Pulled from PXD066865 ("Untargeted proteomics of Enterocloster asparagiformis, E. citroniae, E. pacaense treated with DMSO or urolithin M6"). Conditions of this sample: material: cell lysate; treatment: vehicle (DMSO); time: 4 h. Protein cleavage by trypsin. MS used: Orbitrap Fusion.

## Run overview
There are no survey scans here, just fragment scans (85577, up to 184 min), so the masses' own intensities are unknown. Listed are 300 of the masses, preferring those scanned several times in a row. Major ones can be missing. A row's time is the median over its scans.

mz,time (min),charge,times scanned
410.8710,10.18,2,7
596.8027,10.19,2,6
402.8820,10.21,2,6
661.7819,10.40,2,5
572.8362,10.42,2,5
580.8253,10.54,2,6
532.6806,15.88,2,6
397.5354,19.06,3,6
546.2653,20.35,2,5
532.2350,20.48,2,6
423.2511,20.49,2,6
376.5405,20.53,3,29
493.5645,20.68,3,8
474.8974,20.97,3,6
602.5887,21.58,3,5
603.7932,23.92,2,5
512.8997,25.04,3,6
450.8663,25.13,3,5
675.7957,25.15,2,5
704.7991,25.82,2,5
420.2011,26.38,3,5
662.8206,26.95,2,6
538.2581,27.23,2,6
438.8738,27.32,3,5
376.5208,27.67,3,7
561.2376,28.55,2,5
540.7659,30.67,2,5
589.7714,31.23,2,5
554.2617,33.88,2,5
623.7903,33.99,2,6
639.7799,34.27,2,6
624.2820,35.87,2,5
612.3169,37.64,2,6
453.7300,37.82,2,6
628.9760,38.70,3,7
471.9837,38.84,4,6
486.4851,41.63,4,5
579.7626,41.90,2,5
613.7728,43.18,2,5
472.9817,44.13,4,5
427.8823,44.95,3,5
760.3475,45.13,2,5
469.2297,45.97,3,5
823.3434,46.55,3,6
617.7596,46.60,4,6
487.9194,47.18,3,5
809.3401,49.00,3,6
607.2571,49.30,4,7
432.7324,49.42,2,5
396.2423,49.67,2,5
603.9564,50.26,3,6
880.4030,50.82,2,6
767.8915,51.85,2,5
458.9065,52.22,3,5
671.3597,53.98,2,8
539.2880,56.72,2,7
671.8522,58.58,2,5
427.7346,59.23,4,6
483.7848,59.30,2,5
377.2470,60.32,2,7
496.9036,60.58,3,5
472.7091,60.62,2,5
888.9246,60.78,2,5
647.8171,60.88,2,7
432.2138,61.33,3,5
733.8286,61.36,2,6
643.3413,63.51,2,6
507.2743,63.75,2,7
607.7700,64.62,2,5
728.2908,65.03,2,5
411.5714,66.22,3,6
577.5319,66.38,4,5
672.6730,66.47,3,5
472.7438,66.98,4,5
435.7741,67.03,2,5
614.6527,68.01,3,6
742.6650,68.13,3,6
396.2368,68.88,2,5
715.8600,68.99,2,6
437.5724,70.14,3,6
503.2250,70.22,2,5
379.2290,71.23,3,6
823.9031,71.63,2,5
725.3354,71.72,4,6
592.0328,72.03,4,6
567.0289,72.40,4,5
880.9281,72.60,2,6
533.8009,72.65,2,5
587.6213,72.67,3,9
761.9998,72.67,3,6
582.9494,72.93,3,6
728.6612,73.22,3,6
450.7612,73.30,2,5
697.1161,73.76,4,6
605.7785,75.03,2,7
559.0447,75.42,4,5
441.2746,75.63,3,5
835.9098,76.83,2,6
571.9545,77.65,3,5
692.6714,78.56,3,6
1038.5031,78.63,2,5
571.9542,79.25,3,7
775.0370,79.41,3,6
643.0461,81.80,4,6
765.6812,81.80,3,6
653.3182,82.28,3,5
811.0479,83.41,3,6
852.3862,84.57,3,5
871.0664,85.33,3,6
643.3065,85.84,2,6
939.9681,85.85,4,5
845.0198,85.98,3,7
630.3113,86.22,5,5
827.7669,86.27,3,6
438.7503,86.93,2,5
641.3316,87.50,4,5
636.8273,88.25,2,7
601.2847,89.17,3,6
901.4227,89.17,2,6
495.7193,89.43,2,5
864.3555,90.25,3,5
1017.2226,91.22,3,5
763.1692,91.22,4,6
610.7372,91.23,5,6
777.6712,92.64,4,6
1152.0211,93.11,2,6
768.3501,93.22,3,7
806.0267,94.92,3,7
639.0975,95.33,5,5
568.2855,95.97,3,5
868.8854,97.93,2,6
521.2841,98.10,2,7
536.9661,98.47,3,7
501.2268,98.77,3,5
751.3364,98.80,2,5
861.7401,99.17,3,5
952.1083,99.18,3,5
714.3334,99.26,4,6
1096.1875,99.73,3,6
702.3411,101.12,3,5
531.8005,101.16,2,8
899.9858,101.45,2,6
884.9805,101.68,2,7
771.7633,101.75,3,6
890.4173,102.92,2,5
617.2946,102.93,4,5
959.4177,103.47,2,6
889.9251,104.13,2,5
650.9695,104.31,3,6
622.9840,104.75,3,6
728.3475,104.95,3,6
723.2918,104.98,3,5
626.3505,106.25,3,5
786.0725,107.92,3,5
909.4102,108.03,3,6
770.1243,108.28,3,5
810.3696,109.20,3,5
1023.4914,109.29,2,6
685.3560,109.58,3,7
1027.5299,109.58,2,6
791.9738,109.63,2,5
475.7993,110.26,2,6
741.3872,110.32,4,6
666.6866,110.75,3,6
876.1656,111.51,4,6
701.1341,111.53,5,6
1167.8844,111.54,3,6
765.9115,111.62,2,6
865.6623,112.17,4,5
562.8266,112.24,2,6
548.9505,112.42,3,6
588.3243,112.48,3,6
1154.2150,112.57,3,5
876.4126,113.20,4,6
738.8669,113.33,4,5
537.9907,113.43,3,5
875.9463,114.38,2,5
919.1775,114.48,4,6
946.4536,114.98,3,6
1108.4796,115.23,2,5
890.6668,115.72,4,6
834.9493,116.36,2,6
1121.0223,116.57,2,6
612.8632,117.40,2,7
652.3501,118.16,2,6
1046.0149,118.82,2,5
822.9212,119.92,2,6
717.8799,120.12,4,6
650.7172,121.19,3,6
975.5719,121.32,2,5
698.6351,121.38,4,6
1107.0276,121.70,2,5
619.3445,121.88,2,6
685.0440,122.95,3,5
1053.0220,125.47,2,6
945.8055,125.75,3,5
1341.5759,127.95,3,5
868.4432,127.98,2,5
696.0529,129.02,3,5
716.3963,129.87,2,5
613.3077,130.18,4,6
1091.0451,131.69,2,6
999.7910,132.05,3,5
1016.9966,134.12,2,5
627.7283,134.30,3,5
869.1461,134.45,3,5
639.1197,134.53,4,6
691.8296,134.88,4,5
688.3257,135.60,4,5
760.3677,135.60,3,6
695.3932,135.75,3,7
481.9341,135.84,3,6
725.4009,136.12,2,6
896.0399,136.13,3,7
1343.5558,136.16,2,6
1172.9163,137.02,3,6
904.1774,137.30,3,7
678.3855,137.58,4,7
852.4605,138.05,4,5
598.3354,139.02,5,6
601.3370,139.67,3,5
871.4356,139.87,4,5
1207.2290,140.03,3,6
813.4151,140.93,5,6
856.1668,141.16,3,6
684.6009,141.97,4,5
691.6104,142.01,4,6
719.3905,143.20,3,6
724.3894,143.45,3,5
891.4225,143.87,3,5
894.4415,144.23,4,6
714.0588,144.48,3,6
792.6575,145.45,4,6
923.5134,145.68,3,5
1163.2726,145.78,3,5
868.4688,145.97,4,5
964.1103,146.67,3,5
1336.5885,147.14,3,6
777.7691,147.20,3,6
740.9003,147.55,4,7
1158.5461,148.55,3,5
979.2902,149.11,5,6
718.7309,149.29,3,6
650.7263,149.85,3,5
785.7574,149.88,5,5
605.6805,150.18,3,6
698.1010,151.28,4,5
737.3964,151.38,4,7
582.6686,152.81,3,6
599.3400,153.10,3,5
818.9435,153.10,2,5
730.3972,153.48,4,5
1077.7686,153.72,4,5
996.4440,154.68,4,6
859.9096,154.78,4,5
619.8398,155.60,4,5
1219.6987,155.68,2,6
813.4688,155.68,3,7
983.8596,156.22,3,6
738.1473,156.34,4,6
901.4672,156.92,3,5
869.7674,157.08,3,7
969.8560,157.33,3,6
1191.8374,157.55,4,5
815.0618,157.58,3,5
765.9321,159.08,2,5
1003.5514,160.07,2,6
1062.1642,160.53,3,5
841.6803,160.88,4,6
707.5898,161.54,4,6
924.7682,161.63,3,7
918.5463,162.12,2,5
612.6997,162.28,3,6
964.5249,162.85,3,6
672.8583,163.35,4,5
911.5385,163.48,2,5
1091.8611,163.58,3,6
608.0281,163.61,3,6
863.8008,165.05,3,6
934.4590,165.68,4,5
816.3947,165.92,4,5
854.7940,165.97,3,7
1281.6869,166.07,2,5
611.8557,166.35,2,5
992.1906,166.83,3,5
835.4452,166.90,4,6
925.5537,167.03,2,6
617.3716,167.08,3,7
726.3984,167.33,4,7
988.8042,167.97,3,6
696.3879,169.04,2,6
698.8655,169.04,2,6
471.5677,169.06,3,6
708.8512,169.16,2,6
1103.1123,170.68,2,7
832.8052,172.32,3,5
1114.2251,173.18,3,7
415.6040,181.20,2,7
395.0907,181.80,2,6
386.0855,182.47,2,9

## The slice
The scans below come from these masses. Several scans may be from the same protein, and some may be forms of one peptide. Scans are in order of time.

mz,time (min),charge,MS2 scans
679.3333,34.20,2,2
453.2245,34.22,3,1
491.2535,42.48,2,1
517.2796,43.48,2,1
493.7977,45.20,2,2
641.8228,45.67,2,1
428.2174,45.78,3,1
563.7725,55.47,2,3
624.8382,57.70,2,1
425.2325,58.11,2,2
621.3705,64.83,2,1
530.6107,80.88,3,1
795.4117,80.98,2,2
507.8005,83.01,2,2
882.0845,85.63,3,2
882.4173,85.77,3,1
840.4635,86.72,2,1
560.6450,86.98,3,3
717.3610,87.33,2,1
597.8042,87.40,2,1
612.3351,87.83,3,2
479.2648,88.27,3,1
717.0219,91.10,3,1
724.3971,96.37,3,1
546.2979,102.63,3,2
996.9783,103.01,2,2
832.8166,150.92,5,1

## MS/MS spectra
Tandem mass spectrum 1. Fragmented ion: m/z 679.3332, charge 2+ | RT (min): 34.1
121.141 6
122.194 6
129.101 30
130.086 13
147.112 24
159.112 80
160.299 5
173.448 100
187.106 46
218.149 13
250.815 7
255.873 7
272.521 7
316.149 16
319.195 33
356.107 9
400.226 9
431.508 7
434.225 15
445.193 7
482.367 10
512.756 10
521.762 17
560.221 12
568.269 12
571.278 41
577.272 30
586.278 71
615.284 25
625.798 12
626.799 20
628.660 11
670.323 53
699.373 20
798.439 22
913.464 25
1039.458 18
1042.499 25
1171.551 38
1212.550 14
Top hit: SVEEDVKHDTAK
Assignment confidence: 0.99
Source protein: Ribonuclease Y (rny, A0A3E2VJV6, Enterocloster citroniae)
Peak annotations: 129.101 (y1-H2O); 130.086 (y1-NH3); 147.112 (y1); 159.112 (a2); 187.106 (b2); 218.149 (y2); 316.149 (b3); 319.195 (y3); 434.225 (y4); 445.193 (b4); 512.756 (y9-H2O++); 521.762 (y9++); 560.221 (b5); 571.278 (y5); 577.272 (y10-H2O++); 586.278 (y10++); 626.799 (y11-H2O++); 670.323 (precursor-H2O++); 699.373 (y6); 798.439 (y7); 913.464 (y8); 1039.458 (b9); 1042.499 (y9); 1171.551 (y10)

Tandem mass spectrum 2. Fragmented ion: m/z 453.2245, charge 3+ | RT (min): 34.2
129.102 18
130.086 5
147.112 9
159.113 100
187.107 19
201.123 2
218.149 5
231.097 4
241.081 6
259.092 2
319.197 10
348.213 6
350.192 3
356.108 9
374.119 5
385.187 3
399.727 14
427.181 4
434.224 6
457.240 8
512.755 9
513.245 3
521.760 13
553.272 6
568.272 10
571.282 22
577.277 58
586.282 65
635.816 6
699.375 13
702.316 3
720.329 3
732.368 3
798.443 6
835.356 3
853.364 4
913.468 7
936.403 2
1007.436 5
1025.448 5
The same neutral mass as scan 1, at another charge and at about the same time. The peaks in common include that scan's y3, y4, y5, y6, y7, y8, y9++ and y10++.
Top hit: SVEEDVKHDTAK
Assignment confidence: 0.99
Source protein: Ribonuclease Y (rny, A0A3E2VJV6, Enterocloster citroniae)
Peak annotations: 129.102 (y1-H2O); 130.086 (y1-NH3); 147.112 (y1); 159.113 (a2); 187.107 (b2); 201.123 (y2-NH3); 218.149 (y2); 231.097 (EE-CO internal); 241.081 (EE-H2O internal); 259.092 (EE internal); 319.197 (y3); 350.192 (y6++); 356.108 (EED-H2O internal); 374.119 (EED internal); 385.187 (b7-H2O++); 399.727 (y7++); 427.181 (b4-H2O); 434.224 (y4); 457.240 (y8++); 512.755 (y9-H2O++); 513.245 (y9-NH3++); 521.760 (y9++); 553.272 (y5-H2O); 571.282 (y5); 577.277 (y10-H2O++); 586.282 (y10++); 635.816 (y11++); 699.375 (y6); 798.443 (y7); 913.468 (y8)

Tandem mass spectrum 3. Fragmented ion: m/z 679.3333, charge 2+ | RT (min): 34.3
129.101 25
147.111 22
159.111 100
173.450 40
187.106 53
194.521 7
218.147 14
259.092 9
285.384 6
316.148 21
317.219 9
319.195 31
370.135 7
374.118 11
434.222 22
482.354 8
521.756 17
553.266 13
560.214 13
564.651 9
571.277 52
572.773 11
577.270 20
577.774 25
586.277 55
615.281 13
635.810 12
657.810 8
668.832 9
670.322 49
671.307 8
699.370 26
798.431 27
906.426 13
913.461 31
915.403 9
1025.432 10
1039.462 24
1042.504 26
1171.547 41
The same precursor as scan 1 and at about the same time. Recurring here: that scan's y5, y6, y7, y8, y9, y9++, y10 and y10++.
Top hit: SVEEDVKHDTAK
Assignment confidence: 0.99
Source protein: Ribonuclease Y (rny, A0A3E2VJV6, Enterocloster citroniae)
Peak annotations: 129.101 (y1-H2O); 147.111 (y1); 159.111 (a2); 187.106 (b2); 218.147 (y2); 259.092 (EE internal); 316.148 (b3); 319.195 (y3); 374.118 (EED internal); 434.222 (y4); 521.756 (y9++); 553.266 (y5-H2O); 560.214 (b5); 571.277 (y5); 577.270 (y10-H2O++); 577.774 (y10-H2O++ iso1); 586.277 (y10++); 635.810 (y11++); 670.322 (precursor-H2O++); 699.370 (y6); 798.431 (y7); 906.426 (b8-H2O); 913.461 (y8); 1039.462 (b9); 1042.504 (y9); 1171.547 (y10)

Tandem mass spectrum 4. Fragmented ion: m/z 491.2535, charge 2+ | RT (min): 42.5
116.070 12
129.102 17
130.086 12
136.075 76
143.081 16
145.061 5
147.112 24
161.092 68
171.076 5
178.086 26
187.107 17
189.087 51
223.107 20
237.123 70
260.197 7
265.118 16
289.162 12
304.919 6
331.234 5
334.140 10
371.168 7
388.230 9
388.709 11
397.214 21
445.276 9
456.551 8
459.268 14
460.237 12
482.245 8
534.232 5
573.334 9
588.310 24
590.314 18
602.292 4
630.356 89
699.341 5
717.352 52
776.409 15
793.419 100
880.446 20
Top hit: TSYGQNALK
Assignment confidence: 0.99
Source protein: Ribonuclease Y (rny, A0A3E2VJV6, Enterocloster citroniae)
Peak annotations: 129.102 (y1-H2O); 130.086 (y1-NH3); 136.075 (imm Y); 147.112 (y1); 161.092 (a2); 171.076 (b2-H2O); 189.087 (b2); 260.197 (y2); 331.234 (y3); 334.140 (b3-H2O); 371.168 (GQNA internal); 397.214 (y7++); 445.276 (y4); 482.245 (precursor-H2O++); 573.334 (y5); 630.356 (y6); 793.419 (y7); 880.446 (y8)
Probable second peptide in the scan: TYEEAVGGR (2+, m/z 491.24): 265.118 (b2); 289.162 (y3); 388.230 (y4); 459.268 (y5); 588.310 (y6); 717.352 (y7)

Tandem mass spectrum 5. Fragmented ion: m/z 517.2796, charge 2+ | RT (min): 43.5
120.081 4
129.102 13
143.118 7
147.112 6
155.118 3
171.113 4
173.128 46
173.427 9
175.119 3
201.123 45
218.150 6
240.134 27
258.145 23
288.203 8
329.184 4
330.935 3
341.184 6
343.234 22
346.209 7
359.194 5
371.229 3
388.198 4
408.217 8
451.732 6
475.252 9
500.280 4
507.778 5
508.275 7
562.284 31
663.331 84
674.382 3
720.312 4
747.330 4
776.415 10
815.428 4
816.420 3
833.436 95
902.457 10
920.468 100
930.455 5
Top hit: ISGLTSEQAK
Assignment confidence: 0.99
Source protein: Ribonuclease Y (rny, A0A3E2VJV6, Enterocloster citroniae)
Peak annotations: 129.102 (y1-H2O); 143.118 (GL-CO internal); 147.112 (y1); 171.113 (GL internal); 173.128 (a2); 201.123 (b2); 218.150 (y2); 240.134 (b3-H2O); 258.145 (b3); 329.184 (y3-NH3); 343.234 (a4); 346.209 (y3); 359.194 (SGLT internal); 371.229 (b4); 408.217 (y8-H2O++); 451.732 (y9-H2O++); 475.252 (y4); 508.275 (precursor-H2O++); 562.284 (y5); 663.331 (y6); 776.415 (y7); 815.428 (y8-H2O); 833.436 (y8); 902.457 (y9-H2O); 920.468 (y9)

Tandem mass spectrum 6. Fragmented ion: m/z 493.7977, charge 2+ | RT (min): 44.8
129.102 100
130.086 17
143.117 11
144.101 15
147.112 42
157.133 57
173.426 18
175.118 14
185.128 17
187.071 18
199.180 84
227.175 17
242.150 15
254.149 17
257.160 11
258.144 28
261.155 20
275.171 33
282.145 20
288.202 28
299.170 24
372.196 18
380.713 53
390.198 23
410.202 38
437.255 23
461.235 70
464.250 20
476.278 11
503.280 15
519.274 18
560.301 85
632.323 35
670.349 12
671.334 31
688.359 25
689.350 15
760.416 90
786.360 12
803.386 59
Top hit: LIKELENK
Assignment confidence: 0.99
Source protein: Ribonuclease Y (rny, A0A3E2VJV6, Enterocloster citroniae)
Peak annotations: 129.102 (y1-H2O); 130.086 (y1-NH3); 147.112 (y1); 199.180 (a2); 227.175 (b2); 261.155 (y2); 372.196 (y6-NH3++); 380.713 (y6++); 390.198 (y3); 437.255 (y7++); 503.280 (y4); 632.323 (y5); 760.416 (y6)

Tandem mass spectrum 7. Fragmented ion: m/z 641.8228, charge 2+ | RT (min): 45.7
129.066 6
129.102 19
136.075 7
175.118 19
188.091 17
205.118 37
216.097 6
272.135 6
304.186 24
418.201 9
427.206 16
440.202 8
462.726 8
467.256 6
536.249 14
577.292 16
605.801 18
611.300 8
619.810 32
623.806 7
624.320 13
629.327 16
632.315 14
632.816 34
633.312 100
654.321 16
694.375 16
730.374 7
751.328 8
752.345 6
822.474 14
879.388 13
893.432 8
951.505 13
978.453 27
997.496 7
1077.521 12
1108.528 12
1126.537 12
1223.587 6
Top hit: RETLETYTNR
Assignment confidence: 0.99
Source protein: Ribonuclease Y (rny, A0A3E2VJV6, Enterocloster citroniae)
Peak annotations: 136.075 (imm Y); 175.118 (y1); 216.097 (TN internal); 272.135 (y2-NH3); 536.249 (y4-NH3); 629.327 (b5); 632.816 (precursor-H2O++); 633.312 (precursor-NH3++); 654.321 (y5); 730.374 (b6); 893.432 (b7); 997.496 (y8); 1108.528 (b9); 1126.537 (y9)

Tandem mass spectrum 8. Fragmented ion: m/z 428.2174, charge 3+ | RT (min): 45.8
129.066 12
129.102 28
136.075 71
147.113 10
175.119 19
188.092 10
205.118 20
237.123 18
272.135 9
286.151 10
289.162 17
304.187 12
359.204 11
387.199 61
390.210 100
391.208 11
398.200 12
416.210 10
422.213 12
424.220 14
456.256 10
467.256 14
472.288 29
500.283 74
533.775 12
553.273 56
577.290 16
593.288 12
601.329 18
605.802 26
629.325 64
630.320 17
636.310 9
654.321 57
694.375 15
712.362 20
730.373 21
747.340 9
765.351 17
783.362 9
Same neutral mass as scan 7, at another charge and at about the same time. The peaks in common include scan 7's b5, b6, y1 and y5.
Top hit: RETLETYTNR
Assignment confidence: 0.99
Source protein: Ribonuclease Y (rny, A0A3E2VJV6, Enterocloster citroniae)
Peak annotations: 136.075 (imm Y); 175.119 (y1); 272.135 (y2-NH3); 286.151 (b2); 289.162 (y2); 359.204 (a3); 387.199 (b3); 390.210 (y3); 422.213 (precursor-H2O+++); 472.288 (a4); 500.283 (b4); 553.273 (y4); 601.329 (a5); 629.325 (b5); 636.310 (y5-H2O); 654.321 (y5); 712.362 (b6-H2O); 730.373 (b6); 765.351 (y6-H2O); 783.362 (y6)

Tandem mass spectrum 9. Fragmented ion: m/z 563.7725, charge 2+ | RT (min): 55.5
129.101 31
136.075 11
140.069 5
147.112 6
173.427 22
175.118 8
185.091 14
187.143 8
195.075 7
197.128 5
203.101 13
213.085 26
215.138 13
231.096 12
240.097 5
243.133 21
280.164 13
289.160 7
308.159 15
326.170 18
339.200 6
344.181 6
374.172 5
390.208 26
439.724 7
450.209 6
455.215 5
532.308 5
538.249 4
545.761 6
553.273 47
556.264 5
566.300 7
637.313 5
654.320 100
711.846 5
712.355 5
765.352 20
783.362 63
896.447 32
Relative to scan 8, this peptide measures about 156.10 Da lighter. Recurring here: scan 8's y1, y2, y3, y4, y5 and y6. Moved by the same mass: scan 8's b3 to 231.096 (b2 here), b4 to 344.181 (b3 here).
Top hit: ETLETYTNR
Assignment confidence: 0.99
Source protein: Ribonuclease Y (rny, A0A3E2VJV6, Enterocloster citroniae)
Peak annotations: 136.075 (imm Y); 175.118 (y1); 187.143 (TL-CO internal); 197.128 (TL-H2O internal); 203.101 (a2); 213.085 (b2-H2O); 215.138 (TL internal); 231.096 (b2); 243.133 (LE internal); 289.160 (y2); 326.170 (b3-H2O); 344.181 (b3); 390.208 (y3); 439.724 (y7-H2O++); 455.215 (b4-H2O); 553.273 (y4); 556.264 (b5-H2O); 654.320 (y5); 765.352 (y6-H2O); 783.362 (y6); 896.447 (y7)

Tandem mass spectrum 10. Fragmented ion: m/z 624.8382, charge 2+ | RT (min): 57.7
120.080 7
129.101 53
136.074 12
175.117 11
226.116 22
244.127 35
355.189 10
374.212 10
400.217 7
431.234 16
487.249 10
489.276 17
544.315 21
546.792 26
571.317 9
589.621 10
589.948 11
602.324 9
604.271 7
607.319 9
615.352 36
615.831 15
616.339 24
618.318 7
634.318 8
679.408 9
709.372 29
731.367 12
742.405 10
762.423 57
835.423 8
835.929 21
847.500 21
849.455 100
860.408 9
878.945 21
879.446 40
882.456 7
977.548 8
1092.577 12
Top hit: GVDKSFAIQAGR
Assignment confidence: 0.99
Source protein: Ribonuclease Y (rny, A0A3E2VJV6, Enterocloster citroniae)
Peak annotations: 120.080 (imm F); 129.101 (a2); 175.117 (y1); 244.127 (a3); 400.217 (b4); 431.234 (y4); 487.249 (b5); 489.276 (y9++); 544.315 (y5); 546.792 (y10++); 615.352 (y6); 615.831 (precursor-H2O++); 634.318 (b6); 762.423 (y7); 849.455 (y8); 977.548 (y9); 1092.577 (y10)

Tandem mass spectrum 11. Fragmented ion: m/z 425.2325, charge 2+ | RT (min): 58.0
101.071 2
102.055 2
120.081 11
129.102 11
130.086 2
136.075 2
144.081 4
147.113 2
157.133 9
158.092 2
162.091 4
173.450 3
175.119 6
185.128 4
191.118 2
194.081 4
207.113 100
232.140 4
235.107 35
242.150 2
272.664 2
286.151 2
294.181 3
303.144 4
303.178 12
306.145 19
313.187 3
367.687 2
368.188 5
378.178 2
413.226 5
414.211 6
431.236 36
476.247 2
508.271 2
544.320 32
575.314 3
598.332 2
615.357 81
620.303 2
Compared with scan 10, the neutral mass is about 399.21 Da lighter. Recurring here: scan 10's y1, y4, y5 and y6. Moved by the same mass: scan 10's b6 to 235.107 (b2 here).
Top hit: SFAIQAGR
Assignment confidence: 0.99
Source protein: Ribonuclease Y (rny, A0A3E2VJV6, Enterocloster citroniae)
Peak annotations: 101.071 (imm Q); 120.081 (imm F); 157.133 (AI-CO internal); 158.092 (y1-NH3); 175.119 (y1); 185.128 (AI internal); 207.113 (a2); 232.140 (y2); 235.107 (b2); 242.150 (IQ internal); 272.664 (y5++); 286.151 (y3-NH3); 303.178 (y3); 306.145 (b3); 313.187 (AIQ internal); 413.226 (y4-H2O); 414.211 (y4-NH3); 431.236 (y4); 544.320 (y5); 598.332 (y6-NH3); 615.357 (y6)

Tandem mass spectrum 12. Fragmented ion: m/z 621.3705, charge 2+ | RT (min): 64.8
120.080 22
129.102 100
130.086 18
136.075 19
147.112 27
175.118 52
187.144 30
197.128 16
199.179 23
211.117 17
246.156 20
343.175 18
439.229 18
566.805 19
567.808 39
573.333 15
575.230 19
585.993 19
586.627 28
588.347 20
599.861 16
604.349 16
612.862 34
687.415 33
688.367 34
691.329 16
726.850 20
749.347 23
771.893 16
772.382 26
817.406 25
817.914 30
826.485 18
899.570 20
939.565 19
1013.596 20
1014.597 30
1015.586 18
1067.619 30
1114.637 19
Top hit: ARDLVVTAIQR
Assignment confidence: 0.95
Source protein: Ribonuclease Y (rny, A0A3E2VJV6, Enterocloster citroniae)
Peak annotations: 175.118 (y1); 211.117 (b2-NH3); 343.175 (b3); 439.229 (b4-NH3); 588.347 (y5); 612.862 (precursor-NH3++); 687.415 (y6); 826.485 (b8); 899.570 (y8); 939.565 (b9); 1014.597 (y9); 1067.619 (b10)

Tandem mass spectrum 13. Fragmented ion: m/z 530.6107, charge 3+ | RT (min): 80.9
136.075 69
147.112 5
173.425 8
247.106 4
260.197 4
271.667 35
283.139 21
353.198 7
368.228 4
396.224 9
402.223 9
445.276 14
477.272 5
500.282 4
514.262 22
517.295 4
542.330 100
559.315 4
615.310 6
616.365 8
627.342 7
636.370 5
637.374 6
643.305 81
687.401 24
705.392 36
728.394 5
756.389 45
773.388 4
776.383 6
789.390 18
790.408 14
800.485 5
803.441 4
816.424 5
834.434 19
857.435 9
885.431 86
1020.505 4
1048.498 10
Top hit: RIEDELEYPGQIK
Assignment confidence: 0.99
Source protein: Ribonuclease Y (rny, A0A3E2VJV6, Enterocloster citroniae)
Peak annotations: 136.075 (imm Y); 147.112 (y1); 260.197 (y2); 271.667 (y5++); 283.139 (PGQ internal); 353.198 (y6++); 396.224 (PGQI internal); 445.276 (y4); 514.262 (b4); 542.330 (y5); 615.310 (a5); 643.305 (b5); 705.392 (y6); 728.394 (a6); 756.389 (b6); 816.424 (y7-H2O); 834.434 (y7); 857.435 (a7); 885.431 (b7); 1020.505 (a8); 1048.498 (b8)

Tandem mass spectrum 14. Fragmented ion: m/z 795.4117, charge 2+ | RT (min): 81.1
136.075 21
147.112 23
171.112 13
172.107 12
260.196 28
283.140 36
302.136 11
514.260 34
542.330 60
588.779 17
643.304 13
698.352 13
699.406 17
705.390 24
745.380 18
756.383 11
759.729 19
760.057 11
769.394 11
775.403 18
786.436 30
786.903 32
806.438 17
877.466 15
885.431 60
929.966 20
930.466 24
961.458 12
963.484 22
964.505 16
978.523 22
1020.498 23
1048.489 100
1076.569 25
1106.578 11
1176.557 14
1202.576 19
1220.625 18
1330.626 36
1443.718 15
The same neutral mass as scan 13, at another charge and at about the same time. Shared peaks include scan 13's b5, b6, b7, b8, y1, y2, y5 and y6.
Top hit: RIEDELEYPGQIK
Assignment confidence: 0.99
Source protein: Ribonuclease Y (rny, A0A3E2VJV6, Enterocloster citroniae)
Peak annotations: 136.075 (imm Y); 147.112 (y1); 260.196 (y2); 283.140 (PGQ internal); 514.260 (b4); 542.330 (y5); 643.304 (b5); 705.390 (y6); 756.383 (b6); 786.903 (precursor-NH3++); 885.431 (b7); 1020.498 (a8); 1048.489 (b8); 1076.569 (y9); 1202.576 (b10); 1330.626 (b11); 1443.718 (b12)

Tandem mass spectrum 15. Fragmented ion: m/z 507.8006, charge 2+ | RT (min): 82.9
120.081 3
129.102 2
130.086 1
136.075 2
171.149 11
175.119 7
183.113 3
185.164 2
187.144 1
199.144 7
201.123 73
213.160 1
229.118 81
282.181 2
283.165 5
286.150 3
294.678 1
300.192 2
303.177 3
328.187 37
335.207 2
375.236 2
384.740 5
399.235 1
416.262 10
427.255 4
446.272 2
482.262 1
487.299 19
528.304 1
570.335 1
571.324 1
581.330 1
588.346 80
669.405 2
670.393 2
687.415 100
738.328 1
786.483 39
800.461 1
Relative to scan 12, the neutral mass is about 227.14 Da lighter. Recurring here: that scan's y1, y5 and y6.
Top hit: DLVVTAIQR
Assignment confidence: 0.99
Source protein: Ribonuclease Y (rny, A0A3E2VJV6, Enterocloster citroniae)
Peak annotations: 171.149 (VV-CO internal); 175.119 (y1); 185.164 (LV-CO internal); 199.144 (VV internal); 201.123 (a2); 213.160 (LV internal); 229.118 (b2); 286.150 (y2-NH3); 294.678 (y5++); 300.192 (a3); 303.177 (y2); 328.187 (b3); 335.207 (y6-H2O++); 384.740 (y7-H2O++); 399.235 (y3-NH3); 416.262 (y3); 427.255 (b4); 487.299 (y4); 528.304 (b5); 570.335 (y5-H2O); 571.324 (y5-NH3); 581.330 (b6-H2O); 588.346 (y5); 669.405 (y6-H2O); 670.393 (y6-NH3); 687.415 (y6); 786.483 (y7)

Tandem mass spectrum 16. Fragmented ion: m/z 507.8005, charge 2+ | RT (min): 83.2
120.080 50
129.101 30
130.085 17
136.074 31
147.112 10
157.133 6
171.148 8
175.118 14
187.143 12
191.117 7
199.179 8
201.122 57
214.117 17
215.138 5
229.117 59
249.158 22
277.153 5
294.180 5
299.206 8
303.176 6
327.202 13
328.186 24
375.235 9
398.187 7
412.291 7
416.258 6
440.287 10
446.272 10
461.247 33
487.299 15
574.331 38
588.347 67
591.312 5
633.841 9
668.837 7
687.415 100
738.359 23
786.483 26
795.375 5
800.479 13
The same precursor as scan 15 and at about the same time. The peaks in common include that scan's b3, y1, y2, y3, y4, y5, y6 and y7.
Top hit: DLVVTAIQR
Assignment confidence: 0.99
Source protein: Ribonuclease Y (rny, A0A3E2VJV6, Enterocloster citroniae)
Peak annotations: 175.118 (y1); 201.122 (a2); 229.117 (b2); 303.176 (y2); 328.186 (b3); 416.258 (y3); 487.299 (y4); 588.347 (y5); 687.415 (y6); 786.483 (y7)

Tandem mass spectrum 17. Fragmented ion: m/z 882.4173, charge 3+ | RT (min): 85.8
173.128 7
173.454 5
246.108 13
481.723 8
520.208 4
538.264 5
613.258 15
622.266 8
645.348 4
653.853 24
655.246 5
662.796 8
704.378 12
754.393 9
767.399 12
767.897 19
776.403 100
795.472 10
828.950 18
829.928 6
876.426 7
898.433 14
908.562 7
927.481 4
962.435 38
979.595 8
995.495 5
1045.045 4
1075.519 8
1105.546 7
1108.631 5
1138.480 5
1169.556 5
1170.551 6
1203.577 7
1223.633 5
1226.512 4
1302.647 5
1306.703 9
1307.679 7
Top hit: C[+58.0055]AADHVAETTVSVVQLPNDEM[+15.9949]KGR via the M+1 peak
Assignment confidence: 0.90
Source protein: Ribonuclease Y (rny, A0A3E2VJV6, Enterocloster citroniae)
Peak annotations: 481.723 (y8++); 520.208 (b10-H2O++); 538.264 (y9++); 613.258 (b12-H2O++); 622.266 (b12++); 655.246 (b6); 662.796 (b13-H2O++); 898.433 (y8-CH4SO); 962.435 (y8); 995.495 (y18++); 1075.519 (y9); 1138.480 (b11-H2O); 1203.577 (y10); 1302.647 (y11)

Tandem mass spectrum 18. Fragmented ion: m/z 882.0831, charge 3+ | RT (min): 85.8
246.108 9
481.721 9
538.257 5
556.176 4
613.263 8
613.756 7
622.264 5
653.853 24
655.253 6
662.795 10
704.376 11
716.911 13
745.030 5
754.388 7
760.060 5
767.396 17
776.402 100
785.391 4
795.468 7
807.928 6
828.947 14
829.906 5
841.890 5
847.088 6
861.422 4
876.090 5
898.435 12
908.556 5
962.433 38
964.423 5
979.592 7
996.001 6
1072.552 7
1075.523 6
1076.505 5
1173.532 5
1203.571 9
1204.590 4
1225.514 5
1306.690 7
Top hit: C[+58.0055]AADHVAETTVSVVQLPNDEM[+15.9949]KGR
Assignment confidence: 0.90
Source protein: Ribonuclease Y (rny, A0A3E2VJV6, Enterocloster citroniae)
Peak annotations: 481.721 (y8++); 538.257 (y9++); 556.176 (b5); 613.263 (b12-H2O++); 622.264 (b12++); 655.253 (b6); 662.795 (b13-H2O++); 785.391 (y14-H2O++); 841.890 (b16++); 876.090 (precursor-H2O+++); 898.435 (y8-CH4SO); 962.433 (y8); 1075.523 (y9); 1203.571 (y10); 1225.514 (b12-H2O)

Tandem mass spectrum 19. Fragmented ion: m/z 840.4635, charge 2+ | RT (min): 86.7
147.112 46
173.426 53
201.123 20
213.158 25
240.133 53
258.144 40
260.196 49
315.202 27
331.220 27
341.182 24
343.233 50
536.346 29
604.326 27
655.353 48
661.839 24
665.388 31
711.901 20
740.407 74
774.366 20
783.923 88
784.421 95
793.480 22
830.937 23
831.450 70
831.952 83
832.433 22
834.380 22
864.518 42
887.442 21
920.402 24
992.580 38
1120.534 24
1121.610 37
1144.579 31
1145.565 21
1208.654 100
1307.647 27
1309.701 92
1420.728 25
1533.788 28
Against scan 5, this peptide measures about 646.37 Da heavier. The peaks in common include that scan's b2, b3 and y1. Shifted by that mass: scan 5's y2 to 864.518 (y7 here), y3 to 992.580 (y8 here), y4 to 1121.610 (y9 here), y5 to 1208.654 (y10 here), y6 to 1309.701 (y11 here).
Top hit: ISGLTSEQAKEYLLK
Assignment confidence: 0.99
Source protein: Ribonuclease Y (rny, A0A3E2VJV6, Enterocloster citroniae)
Peak annotations: 147.112 (y1); 201.123 (b2); 240.133 (b3-H2O); 258.144 (b3); 260.196 (y2); 536.346 (y4); 655.353 (y11++); 665.388 (y5); 711.901 (y12++); 740.407 (y13++); 783.923 (y14++); 784.421 (y14++ iso1); 793.480 (y6); 831.450 (precursor-H2O++); 831.952 (precursor-NH3++); 864.518 (y7); 887.442 (b9); 992.580 (y8); 1121.610 (y9); 1144.579 (b11); 1208.654 (y10); 1307.647 (b12); 1309.701 (y11); 1420.728 (b13)

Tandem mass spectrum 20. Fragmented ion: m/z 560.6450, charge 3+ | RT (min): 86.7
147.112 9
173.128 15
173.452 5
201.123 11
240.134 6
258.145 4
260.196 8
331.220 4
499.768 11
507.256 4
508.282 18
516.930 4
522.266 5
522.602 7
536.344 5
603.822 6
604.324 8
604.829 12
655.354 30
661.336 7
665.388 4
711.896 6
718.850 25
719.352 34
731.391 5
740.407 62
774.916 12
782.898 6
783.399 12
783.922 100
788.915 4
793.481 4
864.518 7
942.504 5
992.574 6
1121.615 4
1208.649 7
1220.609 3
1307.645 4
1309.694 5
Same neutral mass as scan 19, at another charge and at about the same time. The peaks in common include scan 19's y8, y9, y10, y11, y11++, y12++, y13++ and y14++.
Top hit: ISGLTSEQAKEYLLK
Assignment confidence: 0.99
Source protein: Ribonuclease Y (rny, A0A3E2VJV6, Enterocloster citroniae)
Peak annotations: 147.112 (y1); 173.128 (a2); 201.123 (b2); 240.134 (b3-H2O); 258.145 (b3); 260.196 (y2); 536.344 (y4); 604.829 (y10++); 655.354 (y11++); 665.388 (y5); 711.896 (y12++); 740.407 (y13++); 774.916 (y14-H2O++); 783.922 (y14++); 793.481 (y6); 864.518 (y7); 992.574 (y8); 1121.615 (y9); 1208.649 (y10); 1307.645 (b12); 1309.694 (y11)

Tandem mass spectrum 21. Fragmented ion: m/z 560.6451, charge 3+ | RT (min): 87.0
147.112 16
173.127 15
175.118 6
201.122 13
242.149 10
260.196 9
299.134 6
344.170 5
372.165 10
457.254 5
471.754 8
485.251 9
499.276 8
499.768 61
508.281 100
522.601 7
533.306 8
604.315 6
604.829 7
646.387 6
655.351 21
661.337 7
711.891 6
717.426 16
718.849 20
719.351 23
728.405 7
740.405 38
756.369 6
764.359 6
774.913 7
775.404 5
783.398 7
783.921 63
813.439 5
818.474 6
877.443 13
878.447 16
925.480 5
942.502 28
Same precursor as scan 20 and at about the same time. Shared peaks include that scan's b2, y1, y2, y10++, y11++, y12++, y13++ and y14++.
Top hit: ISGLTSEQAKEYLLK
Assignment confidence: 0.99
Source protein: Ribonuclease Y (rny, A0A3E2VJV6, Enterocloster citroniae)
Peak annotations: 147.112 (y1); 173.127 (a2); 201.122 (b2); 260.196 (y2); 604.829 (y10++); 655.351 (y11++); 711.891 (y12++); 740.405 (y13++); 774.913 (y14-H2O++); 775.404 (y14-NH3++); 783.921 (y14++)

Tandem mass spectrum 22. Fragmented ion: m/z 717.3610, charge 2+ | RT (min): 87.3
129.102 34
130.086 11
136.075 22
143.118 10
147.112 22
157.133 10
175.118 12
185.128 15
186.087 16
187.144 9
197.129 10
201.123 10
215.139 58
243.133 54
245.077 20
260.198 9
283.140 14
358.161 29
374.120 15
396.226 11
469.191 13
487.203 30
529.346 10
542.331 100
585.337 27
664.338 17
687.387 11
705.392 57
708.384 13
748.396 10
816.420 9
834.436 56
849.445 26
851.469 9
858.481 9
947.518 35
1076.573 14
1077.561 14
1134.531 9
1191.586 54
Relative to scan 14, the neutral mass is about 156.10 Da lighter. Shared peaks include scan 14's y1, y2, y5, y6 and y9. Shifted by that mass: scan 14's b4 to 358.161 (b3 here), b5 to 487.203 (b4 here).
Top hit: IEDELEYPGQIK
Assignment confidence: 0.99
Source protein: Ribonuclease Y (rny, A0A3E2VJV6, Enterocloster citroniae)
Peak annotations: 129.102 (y1-H2O); 130.086 (y1-NH3); 136.075 (imm Y); 147.112 (y1); 186.087 (GQ internal); 215.139 (a2); 243.133 (b2); 245.077 (ED internal); 260.198 (y2); 283.140 (PGQ internal); 358.161 (b3); 374.120 (EDE internal); 396.226 (PGQI internal); 469.191 (b4-H2O); 487.203 (b4); 542.331 (y5); 705.392 (y6); 816.420 (y7-H2O); 834.436 (y7); 947.518 (y8); 1076.573 (y9); 1191.586 (y10)

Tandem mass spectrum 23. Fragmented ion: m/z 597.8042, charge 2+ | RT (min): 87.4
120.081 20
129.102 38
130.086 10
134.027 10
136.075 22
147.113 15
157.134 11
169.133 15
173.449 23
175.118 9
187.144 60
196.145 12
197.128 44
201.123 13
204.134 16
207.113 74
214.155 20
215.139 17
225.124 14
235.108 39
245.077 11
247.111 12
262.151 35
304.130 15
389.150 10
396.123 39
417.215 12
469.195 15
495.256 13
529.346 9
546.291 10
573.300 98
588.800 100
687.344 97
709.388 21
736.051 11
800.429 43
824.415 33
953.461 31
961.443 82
Top hit: QLEDITNSFK
Assignment confidence: 0.99
Source protein: Ribonuclease Y (rny, A0A3E2VJV6, Enterocloster citroniae)
Peak annotations: 120.081 (imm F); 129.102 (y1-H2O); 130.086 (y1-NH3); 147.113 (y1); 214.155 (a2); 225.124 (b2-NH3); 469.195 (b4-NH3); 495.256 (y4); 588.800 (precursor-H2O++); 709.388 (y6); 824.415 (y7); 953.461 (y8)

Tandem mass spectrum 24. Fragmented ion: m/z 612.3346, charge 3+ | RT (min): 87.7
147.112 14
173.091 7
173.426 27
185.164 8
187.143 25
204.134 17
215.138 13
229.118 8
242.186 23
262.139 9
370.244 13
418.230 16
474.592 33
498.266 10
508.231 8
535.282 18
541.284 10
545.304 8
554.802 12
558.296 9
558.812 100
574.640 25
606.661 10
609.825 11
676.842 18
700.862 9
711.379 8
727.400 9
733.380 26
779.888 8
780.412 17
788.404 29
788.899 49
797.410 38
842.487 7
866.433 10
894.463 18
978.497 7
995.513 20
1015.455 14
Top hit: LKQLEDITNSFKGVDK
Assignment confidence: 0.99
Source protein: Ribonuclease Y (rny, A0A3E2VJV6, Enterocloster citroniae)
Peak annotations: 147.112 (y1); 187.143 (IT-CO internal); 215.138 (IT internal); 229.118 (DI internal); 242.186 (b2); 262.139 (y2); 370.244 (b3); 418.230 (y4); 498.266 (y9++); 554.802 (y10++); 574.640 (y15+++); 606.661 (precursor-NH3+++); 676.842 (y12++); 727.400 (b6); 733.380 (y13++); 780.412 (y7); 788.404 (y14-H2O++); 788.899 (y14-NH3++); 797.410 (y14++); 894.463 (y8); 978.497 (y9-NH3); 995.513 (y9)

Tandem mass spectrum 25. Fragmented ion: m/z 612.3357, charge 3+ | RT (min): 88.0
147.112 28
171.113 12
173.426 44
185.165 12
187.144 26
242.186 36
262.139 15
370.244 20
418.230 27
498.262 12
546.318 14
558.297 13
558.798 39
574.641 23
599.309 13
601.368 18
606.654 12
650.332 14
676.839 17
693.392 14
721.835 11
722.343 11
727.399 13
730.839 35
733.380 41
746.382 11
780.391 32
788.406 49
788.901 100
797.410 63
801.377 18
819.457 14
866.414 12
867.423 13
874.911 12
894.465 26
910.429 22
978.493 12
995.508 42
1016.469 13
Same precursor as scan 24 and at about the same time. Recurring here: that scan's y4, y8, y9, y9++, y12++, y13++, y14++ and y15+++.
Top hit: LKQLEDITNSFKGVDK
Assignment confidence: 0.99
Source protein: Ribonuclease Y (rny, A0A3E2VJV6, Enterocloster citroniae)
Peak annotations: 147.112 (y1); 242.186 (b2); 262.139 (y2); 370.244 (b3); 418.230 (y4); 498.262 (y9++); 546.318 (y5); 574.641 (y15+++); 606.654 (precursor-NH3+++); 676.839 (y12++); 693.392 (y6); 727.399 (b6); 733.380 (y13++); 788.406 (y14-H2O++); 788.901 (y14-NH3++); 797.410 (y14++); 894.465 (y8); 978.493 (y9-NH3); 995.508 (y9)

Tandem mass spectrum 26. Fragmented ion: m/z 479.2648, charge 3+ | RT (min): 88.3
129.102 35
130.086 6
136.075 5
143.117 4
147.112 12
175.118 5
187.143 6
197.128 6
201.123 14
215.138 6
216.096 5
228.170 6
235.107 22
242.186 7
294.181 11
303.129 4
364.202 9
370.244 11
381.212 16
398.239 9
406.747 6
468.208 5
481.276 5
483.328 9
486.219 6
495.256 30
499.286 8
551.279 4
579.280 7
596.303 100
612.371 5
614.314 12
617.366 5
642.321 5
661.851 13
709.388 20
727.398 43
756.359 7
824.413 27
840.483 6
Compared with scan 23, this peptide measures about 241.18 Da heavier. Recurring here: that scan's y1, y4, y6 and y7.
Top hit: LKQLEDITNSFK
Assignment confidence: 0.99
Source protein: Ribonuclease Y (rny, A0A3E2VJV6, Enterocloster citroniae)
Peak annotations: 129.102 (y1-H2O); 130.086 (y1-NH3); 147.112 (y1); 187.143 (IT-CO internal); 197.128 (IT-H2O internal); 215.138 (IT internal); 216.096 (TN internal); 235.107 (SF internal); 242.186 (b2); 294.181 (y2); 303.129 (TNS internal); 364.202 (b6++); 370.244 (b3); 381.212 (y3); 483.328 (b4); 486.219 (QLED internal); 495.256 (y4); 499.286 (KQLE internal); 579.280 (y5-NH3); 596.303 (y5); 612.371 (b5); 661.851 (y11++); 709.388 (y6); 727.398 (b6); 824.413 (y7); 840.483 (b7)

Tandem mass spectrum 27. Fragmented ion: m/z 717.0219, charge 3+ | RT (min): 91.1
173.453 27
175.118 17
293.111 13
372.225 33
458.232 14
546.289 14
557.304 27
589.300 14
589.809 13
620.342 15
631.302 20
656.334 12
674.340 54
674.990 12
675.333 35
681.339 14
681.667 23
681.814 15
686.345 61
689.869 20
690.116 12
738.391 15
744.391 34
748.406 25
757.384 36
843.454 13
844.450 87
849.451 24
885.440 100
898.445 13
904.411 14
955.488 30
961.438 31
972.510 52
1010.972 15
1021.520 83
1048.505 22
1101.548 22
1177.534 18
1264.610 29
Top hit: RTAEVEAQYEQGIQELER
Assignment confidence: 0.99
Source protein: Ribonuclease Y (rny, A0A3E2VJV6, Enterocloster citroniae)
Peak annotations: 175.118 (y1); 293.111 (YE internal); 458.232 (b4); 546.289 (y4); 557.304 (b5); 631.302 (y16+++); 656.334 (y5-H2O); 674.340 (y5); 681.814 (b12++); 686.345 (b6); 757.384 (b7); 844.450 (y7); 885.440 (b8); 955.488 (y8-NH3); 972.510 (y8); 1048.505 (b9); 1101.548 (y9); 1177.534 (b10); 1264.610 (y10)

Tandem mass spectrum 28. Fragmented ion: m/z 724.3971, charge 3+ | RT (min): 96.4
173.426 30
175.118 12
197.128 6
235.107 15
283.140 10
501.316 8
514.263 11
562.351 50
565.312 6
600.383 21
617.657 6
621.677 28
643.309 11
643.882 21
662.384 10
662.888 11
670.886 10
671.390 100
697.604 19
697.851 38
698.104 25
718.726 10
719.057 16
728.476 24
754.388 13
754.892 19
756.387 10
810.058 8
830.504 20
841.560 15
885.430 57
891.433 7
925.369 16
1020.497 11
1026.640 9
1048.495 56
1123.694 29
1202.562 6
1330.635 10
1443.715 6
Against scan 13, this peptide measures about 581.36 Da heavier. The peaks in common include scan 13's b4, b5, b6, b7 and b8. Moved by the same mass, divided by the ion's charge: scan 13's y1 to 728.476 (y6 here), y2 to 841.560 (y7 here), y4 to 1026.640 (y9 here), y5 to 1123.694 (y10 here), y5++ to 562.351 (y10++ here).
Top hit: RIEDELEYPGQIKVNVIR
Assignment confidence: 0.99
Source protein: Ribonuclease Y (rny, A0A3E2VJV6, Enterocloster citroniae)
Peak annotations: 175.118 (y1); 283.140 (PGQ internal); 501.316 (y4); 514.263 (b4); 562.351 (y10++); 600.383 (y5); 643.309 (b5); 643.882 (y11++); 718.726 (precursor-NH3+++); 719.057 (precursor-NH3+++ iso1); 728.476 (y6); 756.387 (b6); 841.560 (y7); 885.430 (b7); 1020.497 (a8); 1026.640 (y9); 1048.495 (b8); 1123.694 (y10); 1202.562 (b10); 1330.635 (b11); 1443.715 (b12)

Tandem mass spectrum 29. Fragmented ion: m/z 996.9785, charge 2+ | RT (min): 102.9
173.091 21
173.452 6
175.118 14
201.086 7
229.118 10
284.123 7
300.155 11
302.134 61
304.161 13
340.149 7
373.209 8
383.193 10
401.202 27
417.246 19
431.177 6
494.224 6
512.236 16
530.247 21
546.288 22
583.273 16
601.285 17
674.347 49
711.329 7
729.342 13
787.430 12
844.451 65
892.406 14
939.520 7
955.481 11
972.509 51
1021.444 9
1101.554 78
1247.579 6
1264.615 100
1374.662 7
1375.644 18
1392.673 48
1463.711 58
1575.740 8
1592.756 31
Relative to scan 27, this peptide measures about 156.10 Da lighter. The peaks in common include that scan's y1, y4, y5, y7, y8, y9 and y10. Moved by the same mass: scan 27's b4 to 302.134 (b3 here), b5 to 401.202 (b4 here), b6 to 530.247 (b5 here), b7 to 601.285 (b6 here), b8 to 729.342 (b7 here).
Top hit: TAEVEAQYEQGIQELER
Assignment confidence: 0.99
Source protein: Ribonuclease Y (rny, A0A3E2VJV6, Enterocloster citroniae)
Peak annotations: 173.091 (b2); 175.118 (y1); 201.086 (AE internal); 229.118 (EV internal); 284.123 (b3-H2O); 300.155 (AEV internal); 302.134 (b3); 304.161 (y2); 373.209 (a4); 383.193 (b4-H2O); 401.202 (b4); 417.246 (y3); 512.236 (b5-H2O); 530.247 (b5); 546.288 (y4); 583.273 (b6-H2O); 601.285 (b6); 674.347 (y5); 711.329 (b7-H2O); 729.342 (b7); 787.430 (y6); 844.451 (y7); 892.406 (b8); 955.481 (y8-NH3); 972.509 (y8); 1021.444 (b9); 1101.554 (y9); 1247.579 (y10-NH3); 1264.615 (y10); 1374.662 (y11-H2O); 1375.644 (y11-NH3); 1392.673 (y11); 1463.711 (y12); 1575.740 (y13-NH3); 1592.756 (y13)

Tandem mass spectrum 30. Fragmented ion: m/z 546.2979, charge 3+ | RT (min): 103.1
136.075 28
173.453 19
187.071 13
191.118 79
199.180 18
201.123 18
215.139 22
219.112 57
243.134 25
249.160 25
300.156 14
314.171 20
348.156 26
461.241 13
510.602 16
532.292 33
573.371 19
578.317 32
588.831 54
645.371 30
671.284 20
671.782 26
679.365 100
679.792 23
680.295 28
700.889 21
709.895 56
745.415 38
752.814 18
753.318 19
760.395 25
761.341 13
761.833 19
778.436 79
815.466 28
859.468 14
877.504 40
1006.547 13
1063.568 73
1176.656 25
Top hit: unknown

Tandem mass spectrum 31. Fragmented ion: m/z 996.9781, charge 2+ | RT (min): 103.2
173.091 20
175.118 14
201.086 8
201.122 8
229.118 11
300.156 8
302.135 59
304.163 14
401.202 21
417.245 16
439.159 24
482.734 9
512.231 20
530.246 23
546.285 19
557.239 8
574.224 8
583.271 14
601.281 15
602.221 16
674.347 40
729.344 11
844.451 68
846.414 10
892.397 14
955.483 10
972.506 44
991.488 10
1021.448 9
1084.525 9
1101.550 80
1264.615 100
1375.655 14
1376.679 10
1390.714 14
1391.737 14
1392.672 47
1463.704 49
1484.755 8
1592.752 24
The same precursor as scan 29 and at about the same time. The peaks in common include scan 29's y5, y7, y8, y9, y10, y11, y12 and y13.
Top hit: TAEVEAQYEQGIQELER
Assignment confidence: 0.99
Source protein: Ribonuclease Y (rny, A0A3E2VJV6, Enterocloster citroniae)
Peak annotations: 173.091 (b2); 175.118 (y1); 201.086 (AE internal); 201.122 (EV-CO internal); 229.118 (EV internal); 300.156 (AEV internal); 302.135 (b3); 304.163 (y2); 401.202 (b4); 417.245 (y3); 512.231 (b5-H2O); 530.246 (b5); 546.285 (y4); 583.271 (b6-H2O); 601.281 (b6); 674.347 (y5); 729.344 (b7); 844.451 (y7); 846.414 (y14++); 892.397 (b8); 955.483 (y8-NH3); 972.506 (y8); 1021.448 (b9); 1084.525 (y9-NH3); 1101.550 (y9); 1264.615 (y10); 1375.655 (y11-NH3); 1392.672 (y11); 1463.704 (y12); 1592.752 (y13)

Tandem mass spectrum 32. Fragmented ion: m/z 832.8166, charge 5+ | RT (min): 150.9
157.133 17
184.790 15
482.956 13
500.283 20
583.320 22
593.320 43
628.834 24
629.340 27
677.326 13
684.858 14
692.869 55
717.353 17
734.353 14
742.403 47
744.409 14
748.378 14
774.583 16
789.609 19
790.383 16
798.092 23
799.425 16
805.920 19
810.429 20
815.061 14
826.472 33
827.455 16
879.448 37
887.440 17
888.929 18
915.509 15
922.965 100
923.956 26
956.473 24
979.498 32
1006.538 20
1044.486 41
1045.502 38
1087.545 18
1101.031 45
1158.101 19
Top hit: ESATVLNAVESHHGDVEPTNLISC[+58.0055]IVQAADTISAARPGAR via the M+2 peak
Assignment confidence: 0.60
Source protein: Ribonuclease Y (rny, A0A3E2VJV6, Enterocloster citroniae), if the peptide is right
Peak annotations: 500.283 (y10++); 593.320 (y12++); 628.834 (y13++); 629.340 (y13++ iso1); 692.869 (y14++); 734.353 (b21+++); 742.403 (y15++); 879.448 (y17++); 922.965 (y18++); 979.498 (y19++); 1044.486 (b20++); 1101.031 (b21++)

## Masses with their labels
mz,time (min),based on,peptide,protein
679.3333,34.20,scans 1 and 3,SVEEDVKHDTAK,rny
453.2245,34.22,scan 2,SVEEDVKHDTAK,rny
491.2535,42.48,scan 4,TSYGQNALK,rny
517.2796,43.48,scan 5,ISGLTSEQAK,rny
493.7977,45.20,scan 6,LIKELENK,rny
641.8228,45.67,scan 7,RETLETYTNR,rny
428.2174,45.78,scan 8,RETLETYTNR,rny
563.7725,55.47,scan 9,ETLETYTNR,rny
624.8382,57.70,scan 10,GVDKSFAIQAGR,rny
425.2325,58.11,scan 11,SFAIQAGR,rny
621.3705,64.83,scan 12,ARDLVVTAIQR,rny
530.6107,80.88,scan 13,RIEDELEYPGQIK,rny
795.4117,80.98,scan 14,RIEDELEYPGQIK,rny
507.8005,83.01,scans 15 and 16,DLVVTAIQR,rny
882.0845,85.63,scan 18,C[+58.0055]AADHVAETTVSVVQLPNDEM[+15.9949]KGR,rny
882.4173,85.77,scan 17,C[+58.0055]AADHVAETTVSVVQLPNDEM[+15.9949]KGR via the M+1 peak,rny
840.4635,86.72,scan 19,ISGLTSEQAKEYLLK,rny
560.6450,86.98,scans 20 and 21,ISGLTSEQAKEYLLK,rny
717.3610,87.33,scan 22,IEDELEYPGQIK,rny
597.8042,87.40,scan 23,QLEDITNSFK,rny
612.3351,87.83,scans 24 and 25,LKQLEDITNSFKGVDK,rny
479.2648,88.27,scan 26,LKQLEDITNSFK,rny
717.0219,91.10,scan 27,RTAEVEAQYEQGIQELER,rny
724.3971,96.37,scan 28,RIEDELEYPGQIKVNVIR,rny
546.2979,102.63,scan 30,unknown,-
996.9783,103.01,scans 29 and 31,TAEVEAQYEQGIQELER,rny
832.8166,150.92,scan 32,ESATVLNAVESHHGDVEPTNLISC[+58.0055]IVQAADTISAARPGAR via the M+2 peak (uncertain),"rny, if the peptide is right"

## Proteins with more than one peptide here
- Scans 1, 2, 3, 4, 5, 6, 7, 8, 9, 10, 11, 12, 13, 14, 15, 16, 17, 18, 19, 20, 21, 22, 23, 24, 25, 26, 27, 28, 29 and 31: 20 peptides of Ribonuclease Y (rny, A0A3E2VJV6, Enterocloster citroniae). These scans cover residues 125-177, 186-220, 326-334, 431-464 and 490-507 of its 516 residues. Scan 32 may belong here too.